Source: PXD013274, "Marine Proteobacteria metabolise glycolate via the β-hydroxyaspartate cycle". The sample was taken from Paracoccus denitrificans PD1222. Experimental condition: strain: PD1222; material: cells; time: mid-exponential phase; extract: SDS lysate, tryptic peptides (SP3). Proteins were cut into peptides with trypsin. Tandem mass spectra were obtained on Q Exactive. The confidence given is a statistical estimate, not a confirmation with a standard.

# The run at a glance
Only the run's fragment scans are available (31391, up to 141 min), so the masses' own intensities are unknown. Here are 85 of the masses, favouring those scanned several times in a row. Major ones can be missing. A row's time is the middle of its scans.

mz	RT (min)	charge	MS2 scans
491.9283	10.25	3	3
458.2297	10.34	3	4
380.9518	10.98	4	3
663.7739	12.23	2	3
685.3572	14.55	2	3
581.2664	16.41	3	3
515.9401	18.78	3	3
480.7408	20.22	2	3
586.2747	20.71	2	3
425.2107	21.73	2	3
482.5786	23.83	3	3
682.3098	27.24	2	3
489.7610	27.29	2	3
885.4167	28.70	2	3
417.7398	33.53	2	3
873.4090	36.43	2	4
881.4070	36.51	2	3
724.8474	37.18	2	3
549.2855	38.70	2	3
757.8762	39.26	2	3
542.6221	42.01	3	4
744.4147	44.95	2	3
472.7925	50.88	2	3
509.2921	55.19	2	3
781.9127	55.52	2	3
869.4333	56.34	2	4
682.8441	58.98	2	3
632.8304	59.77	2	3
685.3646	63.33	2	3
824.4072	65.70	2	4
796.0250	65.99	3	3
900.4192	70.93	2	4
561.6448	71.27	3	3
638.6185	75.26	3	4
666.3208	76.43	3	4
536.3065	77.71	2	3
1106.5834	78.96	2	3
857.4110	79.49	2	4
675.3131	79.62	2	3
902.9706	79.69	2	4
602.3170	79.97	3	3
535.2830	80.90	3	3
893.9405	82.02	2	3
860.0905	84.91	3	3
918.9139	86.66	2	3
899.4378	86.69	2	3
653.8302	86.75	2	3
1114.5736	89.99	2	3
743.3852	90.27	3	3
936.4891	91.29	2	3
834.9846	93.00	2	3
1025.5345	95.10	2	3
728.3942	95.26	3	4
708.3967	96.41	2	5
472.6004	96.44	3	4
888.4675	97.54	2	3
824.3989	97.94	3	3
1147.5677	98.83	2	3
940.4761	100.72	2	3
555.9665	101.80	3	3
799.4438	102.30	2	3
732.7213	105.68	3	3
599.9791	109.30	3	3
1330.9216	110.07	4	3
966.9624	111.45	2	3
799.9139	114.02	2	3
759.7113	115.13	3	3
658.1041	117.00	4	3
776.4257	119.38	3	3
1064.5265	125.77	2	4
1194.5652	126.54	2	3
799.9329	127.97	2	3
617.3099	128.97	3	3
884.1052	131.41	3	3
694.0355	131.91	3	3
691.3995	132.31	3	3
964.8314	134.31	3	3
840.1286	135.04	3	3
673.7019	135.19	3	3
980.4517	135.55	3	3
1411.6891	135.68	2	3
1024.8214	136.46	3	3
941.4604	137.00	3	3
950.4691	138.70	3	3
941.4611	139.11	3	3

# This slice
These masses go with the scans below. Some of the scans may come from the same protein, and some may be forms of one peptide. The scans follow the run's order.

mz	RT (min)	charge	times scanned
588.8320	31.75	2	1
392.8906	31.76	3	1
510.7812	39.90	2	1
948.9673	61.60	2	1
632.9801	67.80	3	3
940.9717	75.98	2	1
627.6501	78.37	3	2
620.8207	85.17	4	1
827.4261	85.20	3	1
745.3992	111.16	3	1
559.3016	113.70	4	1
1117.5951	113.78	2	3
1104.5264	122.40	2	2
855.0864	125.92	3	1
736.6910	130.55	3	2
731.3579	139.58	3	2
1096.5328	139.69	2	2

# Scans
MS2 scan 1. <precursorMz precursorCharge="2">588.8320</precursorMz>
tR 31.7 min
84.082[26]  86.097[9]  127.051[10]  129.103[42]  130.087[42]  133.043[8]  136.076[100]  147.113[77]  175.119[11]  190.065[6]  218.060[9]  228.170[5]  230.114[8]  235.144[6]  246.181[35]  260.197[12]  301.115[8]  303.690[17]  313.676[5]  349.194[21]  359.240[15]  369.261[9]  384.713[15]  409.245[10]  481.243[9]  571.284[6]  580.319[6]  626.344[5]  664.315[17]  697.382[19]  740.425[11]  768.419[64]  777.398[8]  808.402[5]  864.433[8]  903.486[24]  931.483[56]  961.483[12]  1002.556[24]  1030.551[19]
Suggested sequence: RVLPC[+57.0215]AAYVK
Confidence in the match: 0.99
Lower-ranked matches: none found
Labelled peaks:
mz,ion
84.082,immonium K-NH3
86.097,immonium L/I
129.103,y1-H2O+
130.087,y1-NH3+
133.043,immonium C(cam)
136.076,immonium Y
147.113,y1+
228.170,y2-H2O+
246.181,y2+
313.676,b5++
349.194,b6++
369.261,b3+
384.713,b7++
409.245,y3+
580.319,precursor-NH3++
626.344,b5+
697.382,b6+
740.425,a7+
768.419,b7+
808.402,y7+
903.486,a8+
931.483,b8+
1002.556,a9+
1030.551,b9+
Probable second peptide in the scan: C[+57.0215]GPSISDSDLK, 2+, precursor 589.77. Ions: b2+ 218.060, y2+ 260.197, y6+ 664.315, y7+ 777.398, y8+ 864.433, y9+ 961.483

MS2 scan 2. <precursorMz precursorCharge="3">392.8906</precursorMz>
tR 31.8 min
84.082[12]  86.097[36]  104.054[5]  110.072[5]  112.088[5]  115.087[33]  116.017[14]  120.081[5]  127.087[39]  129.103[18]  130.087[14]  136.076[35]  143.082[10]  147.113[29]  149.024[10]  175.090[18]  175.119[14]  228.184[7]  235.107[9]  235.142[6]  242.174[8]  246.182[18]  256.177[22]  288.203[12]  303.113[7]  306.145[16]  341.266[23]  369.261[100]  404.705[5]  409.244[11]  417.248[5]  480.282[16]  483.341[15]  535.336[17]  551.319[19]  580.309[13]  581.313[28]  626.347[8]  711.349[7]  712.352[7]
The same neutral mass as scan 1, in a different charge state and at about the same time. Recurring here: that scan's b3+, b5+, y1+, y2+ and y3+.
Suggested sequence: RVLPC[+57.0215]AAYVK
Confidence in the match: 0.99
Lower-ranked matches: none found
Labelled peaks:
mz,ion
84.082,immonium K-NH3
86.097,immonium L/I
112.088,immonium R-NH3
115.087,int(AA-CO)
129.103,y1-H2O+
130.087,y1-NH3+
136.076,immonium Y
143.082,int(AA)
147.113,y1+
228.184,a2+
235.107,int(AY)
246.182,y2+
256.177,b2+
303.113,int(C[+57.0215]AA)
306.145,int(AAY)
341.266,a3+
369.261,b3+
404.705,y7++
409.244,y3+
480.282,y4+
551.319,y5+
626.347,b5+
711.349,y6+

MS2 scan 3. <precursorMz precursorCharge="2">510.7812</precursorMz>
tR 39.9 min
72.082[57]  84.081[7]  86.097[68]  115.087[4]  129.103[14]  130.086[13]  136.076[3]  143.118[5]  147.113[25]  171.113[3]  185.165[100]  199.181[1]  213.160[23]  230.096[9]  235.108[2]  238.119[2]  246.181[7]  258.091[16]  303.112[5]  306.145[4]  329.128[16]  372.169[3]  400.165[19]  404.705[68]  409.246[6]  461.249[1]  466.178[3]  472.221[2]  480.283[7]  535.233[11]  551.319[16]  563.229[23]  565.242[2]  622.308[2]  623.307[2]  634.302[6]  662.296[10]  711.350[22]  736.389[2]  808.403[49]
Relative to scan 1, the neutral mass is about 156.10 Da lighter. Recurring here: scan 1's y1+, y2+, y3+ and y7+. Moved by the same mass: that scan's b3+ to 213.160 (b2+ here).
Suggested sequence: VLPC[+57.0215]AAYVK
Confidence in the match: 0.99
Lower-ranked matches: none found
Labelled peaks:
mz,ion
72.082,immonium V
84.081,immonium K-NH3
86.097,immonium L/I
129.103,y1-H2O+
130.086,y1-NH3+
136.076,immonium Y
147.113,y1+
185.165,a2+
213.160,b2+
230.096,int(PC[+57.0215]-CO)
235.108,int(AY)
246.181,y2+
258.091,int(PC[+57.0215])
303.112,int(C[+57.0215]AA)
306.145,int(AAY)
329.128,int(PC[+57.0215]A)
400.165,int(PC[+57.0215]AA)
404.705,y7++
409.246,y3+
461.249,y8++
466.178,int(C[+57.0215]AAY)
480.283,y4+
551.319,y5+
563.229,int(PC[+57.0215]AAY)
662.296,int(PC[+57.0215]AAYV)
711.350,y6+
808.403,y7+

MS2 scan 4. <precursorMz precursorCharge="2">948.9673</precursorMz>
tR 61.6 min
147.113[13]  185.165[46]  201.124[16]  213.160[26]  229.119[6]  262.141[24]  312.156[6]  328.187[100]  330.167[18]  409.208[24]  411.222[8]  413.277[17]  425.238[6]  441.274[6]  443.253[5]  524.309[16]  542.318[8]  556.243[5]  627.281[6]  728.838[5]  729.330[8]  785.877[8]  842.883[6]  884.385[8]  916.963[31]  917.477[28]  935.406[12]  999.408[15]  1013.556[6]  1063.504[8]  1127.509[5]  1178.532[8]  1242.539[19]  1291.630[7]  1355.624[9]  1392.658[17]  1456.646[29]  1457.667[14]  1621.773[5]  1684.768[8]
Suggested sequence: VIDITLDKDEQAM[+15.9949]FDK
Confidence in the match: 0.99
Lower-ranked matches: none found
Labelled peaks:
mz,ion
147.113,y1+
185.165,a2+
201.124,int(ID-CO)
213.160,b2+
229.119,int(ID)
262.141,y2+
312.156,int(DIT-H2O)
328.187,b3+
330.167,int(DIT)
409.208,y3+
413.277,a4+
441.274,b4+
443.253,int(IDIT)
524.309,b5-H2O+
542.318,b5+
556.243,y4+
627.281,y5+
728.838,y12++
842.883,y14++
884.385,y7+
916.963,precursor-CH4SO++
935.406,y8-CH4SO+
999.408,y8+
1013.556,b9+
1063.504,y9-CH4SO+
1127.509,y9+
1178.532,y10-CH4SO+
1242.539,y10+
1355.624,y11+
1392.658,y12-CH4SO+
1456.646,y12+
1684.768,y14+

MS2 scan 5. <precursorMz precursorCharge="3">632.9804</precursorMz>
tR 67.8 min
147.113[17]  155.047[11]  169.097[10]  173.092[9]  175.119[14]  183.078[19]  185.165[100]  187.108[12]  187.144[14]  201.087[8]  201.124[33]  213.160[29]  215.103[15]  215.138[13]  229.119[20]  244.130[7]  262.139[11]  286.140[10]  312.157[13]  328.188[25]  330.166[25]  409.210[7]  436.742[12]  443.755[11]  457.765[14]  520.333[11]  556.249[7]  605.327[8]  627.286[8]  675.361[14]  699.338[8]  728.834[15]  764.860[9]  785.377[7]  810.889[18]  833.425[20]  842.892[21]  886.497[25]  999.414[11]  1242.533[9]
Same neutral mass as scan 4, in a different charge state, but 6 min later. Shared peaks include scan 4's y2+, y3+, y4+, y5+, y8+, y10+, y12++ and y14++.
Suggested sequence: VIDITLDKDEQAM[+15.9949]FDK
Confidence in the match: 0.99
Lower-ranked matches: none found
Labelled peaks:
mz,ion
147.113,y1+
185.165,a2+
187.144,int(IT-CO)
201.124,int(ID-CO)
213.160,b2+
215.138,int(IT)
229.119,int(ID)
244.130,y2-H2O+
262.139,y2+
312.157,int(DIT-H2O)
328.188,b3+
330.166,int(DIT)
409.210,y3+
556.249,y4+
627.286,y5+
728.834,y12++
785.377,y13++
810.889,y14-CH4SO++
842.892,y14++
999.414,y8+
1242.533,y10+

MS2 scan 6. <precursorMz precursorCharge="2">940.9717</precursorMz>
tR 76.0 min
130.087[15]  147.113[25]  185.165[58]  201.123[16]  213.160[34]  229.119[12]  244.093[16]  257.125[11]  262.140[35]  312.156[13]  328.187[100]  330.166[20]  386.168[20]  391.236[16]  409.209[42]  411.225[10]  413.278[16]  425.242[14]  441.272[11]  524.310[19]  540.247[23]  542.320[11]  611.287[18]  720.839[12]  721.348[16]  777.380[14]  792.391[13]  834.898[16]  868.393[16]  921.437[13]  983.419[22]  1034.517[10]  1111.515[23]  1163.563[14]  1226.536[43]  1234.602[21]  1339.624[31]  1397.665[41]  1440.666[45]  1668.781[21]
Against scan 5, this peptide measures about 15.99 Da lighter. Recurring here: that scan's b2+, b3+, y1+, y2+ and y3+. Shifted by that mass, divided by the ion's charge: scan 5's y4+ to 540.247, y5+ to 611.287, y8+ to 983.419, y10+ to 1226.536, y12++ to 720.839.
Suggested sequence: VIDITLDKDEQAMFDK
Confidence in the match: 0.99
Lower-ranked matches: none found
Labelled peaks:
mz,ion
130.087,y1-NH3+
147.113,y1+
185.165,a2+
201.123,int(ID-CO)
213.160,b2+
229.119,int(ID)
262.140,y2+
312.156,int(DIT-H2O)
328.187,b3+
330.166,int(DIT)
409.209,y3+
413.278,a4+
441.272,b4+
524.310,b5-H2O+
540.247,y4+
542.320,b5+
611.287,y5+
720.839,y12++
777.380,y13++
834.898,y14++
868.393,y7+
983.419,y8+
1111.515,y9+
1226.536,y10+
1339.624,y11+
1440.666,y12+
1668.781,y14+

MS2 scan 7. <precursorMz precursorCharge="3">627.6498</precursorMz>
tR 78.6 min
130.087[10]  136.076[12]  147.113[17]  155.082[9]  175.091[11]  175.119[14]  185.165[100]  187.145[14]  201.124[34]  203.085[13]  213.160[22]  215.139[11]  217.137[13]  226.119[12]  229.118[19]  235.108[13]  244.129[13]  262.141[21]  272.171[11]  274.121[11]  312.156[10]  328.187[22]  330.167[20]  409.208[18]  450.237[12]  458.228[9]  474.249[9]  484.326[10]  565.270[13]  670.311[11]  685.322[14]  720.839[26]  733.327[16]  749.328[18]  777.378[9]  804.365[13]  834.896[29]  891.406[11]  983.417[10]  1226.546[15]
Same neutral mass as scan 6, in a different charge state, but 3 min later. Shared peaks include scan 6's y1+, y2+, y3+, y8+, y10+, y12++, y13++ and y14++.
Suggested sequence: VIDITLDKDEQAMFDK
Confidence in the match: 0.99
Lower-ranked matches: none found
Labelled peaks:
mz,ion
130.087,y1-NH3+
147.113,y1+
175.091,int(AM-CO)
185.165,a2+
187.145,int(IT-CO)
201.124,int(ID-CO)
203.085,int(AM)
213.160,b2+
215.139,int(IT)
229.118,int(ID)
244.129,y2-H2O+
262.141,y2+
312.156,int(DIT-H2O)
328.187,b3+
330.167,int(DIT)
409.208,y3+
670.311,y11++
720.839,y12++
777.378,y13++
834.896,y14++
983.417,y8+
1226.546,y10+

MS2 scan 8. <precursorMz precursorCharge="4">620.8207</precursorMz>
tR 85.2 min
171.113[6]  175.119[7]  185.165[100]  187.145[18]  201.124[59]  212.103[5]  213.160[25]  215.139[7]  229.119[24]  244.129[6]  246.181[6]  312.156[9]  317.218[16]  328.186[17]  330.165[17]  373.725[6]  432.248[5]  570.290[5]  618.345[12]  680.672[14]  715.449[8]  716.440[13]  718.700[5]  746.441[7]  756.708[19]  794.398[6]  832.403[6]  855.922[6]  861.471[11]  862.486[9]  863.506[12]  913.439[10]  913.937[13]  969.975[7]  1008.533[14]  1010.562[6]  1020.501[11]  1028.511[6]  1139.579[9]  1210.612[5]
Relative to scan 6, this peptide measures about 599.32 Da heavier. Recurring here: that scan's b2+ and b3+. Moved by the same mass: that scan's y1+ to 746.441 (y7+ here), y2+ to 861.471 (y8+ here), y3+ to 1008.533 (y9+ here), y4+ to 1139.579 (y10+ here), y5+ to 1210.612 (y11+ here).
Suggested sequence: VIDITLDKDEQAMFDKSVDAVK
Confidence in the match: 0.99
Lower-ranked matches: none found
Labelled peaks:
mz,ion
171.113,int(AV)
185.165,a2+
187.145,int(IT-CO)
201.124,int(ID-CO)
213.160,b2+
215.139,int(IT)
229.119,int(ID)
244.129,int(DK)
246.181,y2+
312.156,int(DIT-H2O)
317.218,y3+
328.186,b3+
330.165,int(DIT)
373.725,y7++
432.248,y4+
570.290,y10++
618.345,y6+
680.672,y18+++
746.441,y7+
756.708,y20+++
794.398,y21+++
855.922,y15++
861.471,y8+
913.439,y16++
913.937,y16++ isotope
969.975,y17++
1008.533,y9+
1020.501,y18++
1139.579,y10+
1210.612,y11+

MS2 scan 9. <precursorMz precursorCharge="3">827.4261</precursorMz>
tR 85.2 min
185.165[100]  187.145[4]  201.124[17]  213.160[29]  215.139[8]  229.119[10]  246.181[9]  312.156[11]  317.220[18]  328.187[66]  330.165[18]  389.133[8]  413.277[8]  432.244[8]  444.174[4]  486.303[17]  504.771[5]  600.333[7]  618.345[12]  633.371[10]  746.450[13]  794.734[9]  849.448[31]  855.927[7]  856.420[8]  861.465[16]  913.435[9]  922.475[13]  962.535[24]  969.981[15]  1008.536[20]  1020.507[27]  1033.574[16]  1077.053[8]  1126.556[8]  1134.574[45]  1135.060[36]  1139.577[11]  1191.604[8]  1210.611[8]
Same neutral mass as scan 8, at another charge and at about the same time. Shared peaks include that scan's y8+, y9+, y10+, y11+, y15++, y16++, y17++ and y18++.
Suggested sequence: VIDITLDKDEQAMFDKSVDAVK
Confidence in the match: 0.99
Lower-ranked matches: none found
Labelled peaks:
mz,ion
185.165,a2+
187.145,int(IT-CO)
201.124,int(ID-CO)
213.160,b2+
215.139,int(IT)
229.119,int(ID)
246.181,y2+
312.156,int(DIT-H2O)
317.220,y3+
328.187,b3+
330.165,int(DIT)
432.244,y4+
444.174,int(DEQA)
504.771,y9++
600.333,y6-H2O+
618.345,y6+
746.450,y7+
855.927,y15++
861.465,y8+
913.435,y16++
969.981,y17++
1008.536,y9+
1020.507,y18++
1077.053,y19++
1134.574,y20++
1139.577,y10+
1210.611,y11+

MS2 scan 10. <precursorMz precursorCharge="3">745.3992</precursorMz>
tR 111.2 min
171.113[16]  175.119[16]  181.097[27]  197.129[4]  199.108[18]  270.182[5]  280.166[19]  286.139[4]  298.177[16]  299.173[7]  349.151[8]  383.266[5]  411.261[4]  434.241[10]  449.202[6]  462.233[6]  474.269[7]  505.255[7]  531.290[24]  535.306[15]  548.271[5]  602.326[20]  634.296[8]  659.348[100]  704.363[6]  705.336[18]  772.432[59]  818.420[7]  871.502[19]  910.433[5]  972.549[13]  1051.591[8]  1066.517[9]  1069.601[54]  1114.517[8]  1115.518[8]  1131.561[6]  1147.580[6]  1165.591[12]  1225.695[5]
Suggested sequence: GAYGLDGLYVGVPTVIGAGGIER
Confidence in the match: 0.99
Lower-ranked matches: none found
Labelled peaks:
mz,ion
171.113,int(GL)
175.119,y1+
181.097,int(PT-H2O)
197.129,int(VP)
199.108,int(PT)
270.182,int(VIG)
280.166,int(VPT-H2O)
286.139,int(GLD)
298.177,int(VPT)
299.173,int(IGAG)
349.151,b4+
411.261,int(PTVI)
434.241,a5+
449.202,int(YGLD)
462.233,b5+
474.269,y4+
531.290,y5+
535.306,y11++
602.326,y6+
659.348,y7+
772.432,y8+
871.502,y9+
910.433,b9+
972.549,y10+
1051.591,y11-H2O+
1066.517,b11+
1069.601,y11+
1147.580,b12-H2O+
1165.591,b12+
1225.695,y13+
Probable second peptide in the scan: SAARPVNDSSEVAQVGTISANGESFIGQQIAEAMQR, 5+, precursor 744.57. Ions: y4+ 505.255, y5+ 634.296, y6+ 705.336, y7+ 818.420, b11+ 1114.517, y10+ 1131.561

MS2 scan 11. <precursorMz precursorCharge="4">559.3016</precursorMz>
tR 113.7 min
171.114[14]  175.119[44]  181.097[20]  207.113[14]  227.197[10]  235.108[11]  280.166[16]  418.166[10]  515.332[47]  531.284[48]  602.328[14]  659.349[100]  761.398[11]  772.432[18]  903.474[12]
The same neutral mass as scan 10, in a different charge state, but 3 min later. Recurring here: that scan's y1+, y5+, y6+, y7+ and y8+.
Suggested sequence: GAYGLDGLYVGVPTVIGAGGIER
Confidence in the match: 0.60
Lower-ranked matches: none found
Labelled peaks:
mz,ion
171.114,int(GL)
175.119,y1+
207.113,int(AY-CO)
235.108,int(AY)
531.284,y5+
602.328,y6+
659.349,y7+
772.432,y8+

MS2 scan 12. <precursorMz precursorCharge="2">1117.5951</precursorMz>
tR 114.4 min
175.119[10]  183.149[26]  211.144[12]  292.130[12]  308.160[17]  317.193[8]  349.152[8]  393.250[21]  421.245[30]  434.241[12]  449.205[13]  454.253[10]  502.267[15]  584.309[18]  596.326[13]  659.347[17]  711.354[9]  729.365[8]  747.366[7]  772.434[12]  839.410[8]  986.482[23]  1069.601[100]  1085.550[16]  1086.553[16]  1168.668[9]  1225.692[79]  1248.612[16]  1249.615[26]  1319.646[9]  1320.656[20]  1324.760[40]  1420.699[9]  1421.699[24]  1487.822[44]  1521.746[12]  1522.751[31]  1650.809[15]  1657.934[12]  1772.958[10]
The same neutral mass as scan 10, at another charge, but 3 min later. The peaks in common include scan 10's b4+, y1+, y7+, y8+, y11+ and y13+.
Suggested sequence: GAYGLDGLYVGVPTVIGAGGIER
Confidence in the match: 0.99
Lower-ranked matches: none found
Labelled peaks:
mz,ion
175.119,y1+
292.130,b3+
349.152,b4+
449.205,int(YGLD)
659.347,y7+
729.365,b8-H2O+
747.366,b8+
772.434,y8+
1069.601,y11+
1168.668,y12+
1225.692,y13+
1324.760,y14+
1487.822,y15+
1657.934,y17+
1772.958,y18+

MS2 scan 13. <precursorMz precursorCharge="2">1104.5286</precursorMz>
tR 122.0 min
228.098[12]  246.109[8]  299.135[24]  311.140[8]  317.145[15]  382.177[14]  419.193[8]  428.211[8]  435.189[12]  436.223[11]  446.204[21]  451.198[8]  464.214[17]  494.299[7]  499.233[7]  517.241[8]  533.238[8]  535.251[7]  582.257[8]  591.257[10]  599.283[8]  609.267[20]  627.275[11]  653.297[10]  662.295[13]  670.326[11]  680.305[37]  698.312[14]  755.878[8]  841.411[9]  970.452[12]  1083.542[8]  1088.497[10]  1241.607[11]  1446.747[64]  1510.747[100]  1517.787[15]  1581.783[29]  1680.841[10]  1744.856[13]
Suggested sequence: TGSAFYAPATSAIEM[+15.9949]AEAYLK
Confidence in the match: 0.99
Lower-ranked matches: none found
Labelled peaks:
mz,ion
228.098,b3-H2O+
246.109,b3+
299.135,b4-H2O+
311.140,int(FY)
317.145,b4+
382.177,int(AFY)
428.211,int(PATSA)
435.189,int(AEAY)
446.204,b5-H2O+
464.214,b5+
494.299,y4+
599.283,a6+
609.267,b6-H2O+
627.275,b6+
680.305,b7-H2O+
698.312,b7+
755.878,y14++
841.411,y7+
970.452,y8+
1083.542,y9+
1241.607,y11+
1446.747,y14-CH4SO+
1510.747,y14+
1517.787,y15-CH4SO+
1581.783,y15+
1680.841,y16-CH4SO+
1744.856,y16+

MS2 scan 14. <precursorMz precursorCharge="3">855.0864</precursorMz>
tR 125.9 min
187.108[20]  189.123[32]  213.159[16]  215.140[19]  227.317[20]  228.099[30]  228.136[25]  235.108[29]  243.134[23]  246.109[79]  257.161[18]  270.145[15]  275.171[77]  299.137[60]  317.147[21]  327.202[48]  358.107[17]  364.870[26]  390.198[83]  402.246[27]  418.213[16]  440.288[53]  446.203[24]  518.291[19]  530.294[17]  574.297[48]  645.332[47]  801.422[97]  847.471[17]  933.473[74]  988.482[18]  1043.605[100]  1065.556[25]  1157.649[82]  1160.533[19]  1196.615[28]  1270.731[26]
Compared with scan 13, the neutral mass is about 355.19 Da heavier. The peaks in common include that scan's b3+ and b4+. Moved by the same mass, divided by the ion's charge: scan 13's y7+ to 1196.615 (y10+ here), y14++ to 933.473 (y17++ here).
Suggested sequence: TGSAFYAPATSAIEMAEAYLKDQK
Confidence in the match: 0.90
Lower-ranked matches: none found
Labelled peaks:
mz,ion
228.099,b3-H2O+
246.109,b3+
257.161,y2-H2O+
270.145,int(PAT)
275.171,y2+
299.137,b4-H2O+
317.147,b4+
390.198,y3+
446.203,b5-H2O+
518.291,y4+
847.471,y7-H2O+
933.473,y17++
1065.556,y9+
1196.615,y10+

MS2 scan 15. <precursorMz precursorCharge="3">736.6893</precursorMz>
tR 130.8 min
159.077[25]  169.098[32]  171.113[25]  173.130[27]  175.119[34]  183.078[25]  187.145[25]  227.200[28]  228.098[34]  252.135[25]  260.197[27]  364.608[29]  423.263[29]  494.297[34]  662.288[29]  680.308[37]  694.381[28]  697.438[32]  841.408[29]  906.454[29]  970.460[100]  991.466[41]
The same neutral mass as scan 13, in a different charge state, but 9 min later. Recurring here: that scan's y4+, y7+ and y8+.
Suggested sequence: TGSAFYAPATSAIEM[+15.9949]AEAYLK
Confidence in the match: 0.90
Lower-ranked matches: none found
Labelled peaks:
mz,ion
159.077,b2+
169.098,int(AP)
228.098,b3-H2O+
260.197,y2+
423.263,y3+
494.297,y4+
680.308,b7-H2O+
694.381,y6+
841.408,y7+
906.454,y8-CH4SO+
970.460,y8+

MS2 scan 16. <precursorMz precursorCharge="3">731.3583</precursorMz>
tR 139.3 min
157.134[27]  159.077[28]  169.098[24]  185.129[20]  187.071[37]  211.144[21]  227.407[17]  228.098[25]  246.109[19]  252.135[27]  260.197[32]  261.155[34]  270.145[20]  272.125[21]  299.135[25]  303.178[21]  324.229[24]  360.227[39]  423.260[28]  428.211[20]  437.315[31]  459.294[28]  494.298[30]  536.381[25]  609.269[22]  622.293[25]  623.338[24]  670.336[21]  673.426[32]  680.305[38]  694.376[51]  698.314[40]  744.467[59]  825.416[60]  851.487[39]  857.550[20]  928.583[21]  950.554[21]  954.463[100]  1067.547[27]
Against scan 13, the neutral mass is about 15.99 Da lighter. The peaks in common include scan 13's b3+, b7+ and y4+. Shifted by that mass: scan 13's y7+ to 825.416, y8+ to 954.463, y9+ to 1067.547.
Suggested sequence: TGSAFYAPATSAIEMAEAYLK
Confidence in the match: 0.99
Lower-ranked matches: none found
Labelled peaks:
mz,ion
157.134,int(AI-CO)
159.077,b2+
169.098,int(AP)
185.129,int(AI)
228.098,b3-H2O+
246.109,b3+
252.135,int(PAT-H2O)
260.197,y2+
270.145,int(PAT)
272.125,int(AEA)
299.135,b4-H2O+
423.260,y3+
428.211,int(PATSA)
494.298,y4+
609.269,b6-H2O+
623.338,y5+
680.305,b7-H2O+
694.376,y6+
698.314,b7+
825.416,y7+
954.463,y8+
1067.547,y9+

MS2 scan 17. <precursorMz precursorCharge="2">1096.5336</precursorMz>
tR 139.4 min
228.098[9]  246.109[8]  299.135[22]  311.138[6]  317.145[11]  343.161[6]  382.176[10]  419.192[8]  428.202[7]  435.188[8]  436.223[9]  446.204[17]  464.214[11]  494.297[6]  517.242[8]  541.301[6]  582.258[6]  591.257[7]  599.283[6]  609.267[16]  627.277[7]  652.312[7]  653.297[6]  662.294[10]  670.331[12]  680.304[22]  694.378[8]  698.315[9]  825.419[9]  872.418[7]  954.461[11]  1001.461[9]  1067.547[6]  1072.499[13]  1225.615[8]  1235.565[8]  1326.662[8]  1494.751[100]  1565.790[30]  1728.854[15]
Same neutral mass as scan 16, at another charge and at about the same time. Recurring here: that scan's b3+, b7+, y4+, y6+, y7+, y8+ and y9+.
Suggested sequence: TGSAFYAPATSAIEMAEAYLK
Confidence in the match: 0.99
Lower-ranked matches: none found
Labelled peaks:
mz,ion
228.098,b3-H2O+
246.109,b3+
299.135,b4-H2O+
311.138,int(FY)
317.145,b4+
382.176,int(AFY)
435.188,int(AEAY)
436.223,a5+
446.204,b5-H2O+
464.214,b5+
494.297,y4+
541.301,int(PATSAI)
599.283,a6+
609.267,b6-H2O+
627.277,b6+
680.304,b7-H2O+
694.378,y6+
698.315,b7+
825.419,y7+
954.461,y8+
1067.547,y9+
1225.615,y11+
1326.662,y12+
1494.751,y14+
1565.790,y15+
1728.854,y16+

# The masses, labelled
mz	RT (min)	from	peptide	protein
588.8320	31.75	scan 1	RVLPC[+57.0215]AAYVK	mdh
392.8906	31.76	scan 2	RVLPC[+57.0215]AAYVK	mdh
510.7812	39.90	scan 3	VLPC[+57.0215]AAYVK	mdh
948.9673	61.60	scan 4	VIDITLDKDEQAM[+15.9949]FDK	mdh
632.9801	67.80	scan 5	VIDITLDKDEQAM[+15.9949]FDK	mdh
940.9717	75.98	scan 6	VIDITLDKDEQAMFDK	mdh
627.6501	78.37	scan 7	VIDITLDKDEQAMFDK	mdh
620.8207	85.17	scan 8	VIDITLDKDEQAMFDKSVDAVK	mdh
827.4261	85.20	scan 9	VIDITLDKDEQAMFDKSVDAVK	mdh
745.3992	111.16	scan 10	GAYGLDGLYVGVPTVIGAGGIER	mdh
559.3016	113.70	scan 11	GAYGLDGLYVGVPTVIGAGGIER (uncertain)	mdh, if the peptide is right
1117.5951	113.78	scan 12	GAYGLDGLYVGVPTVIGAGGIER	mdh
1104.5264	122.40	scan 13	TGSAFYAPATSAIEM[+15.9949]AEAYLK	mdh
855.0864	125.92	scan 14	TGSAFYAPATSAIEMAEAYLKDQK	mdh
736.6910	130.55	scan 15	TGSAFYAPATSAIEM[+15.9949]AEAYLK	mdh
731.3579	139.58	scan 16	TGSAFYAPATSAIEMAEAYLK	mdh
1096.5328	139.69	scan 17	TGSAFYAPATSAIEMAEAYLK	mdh

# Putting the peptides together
- Scans 1, 2, 3, 4, 5, 6, 7, 8, 9, 10, 12, 13, 14, 15, 16 and 17: 7 peptides of Malate dehydrogenase (mdh, A1AZH9). These scans cover residues 228-306 of its 320 residues. Scan 11 may belong here too.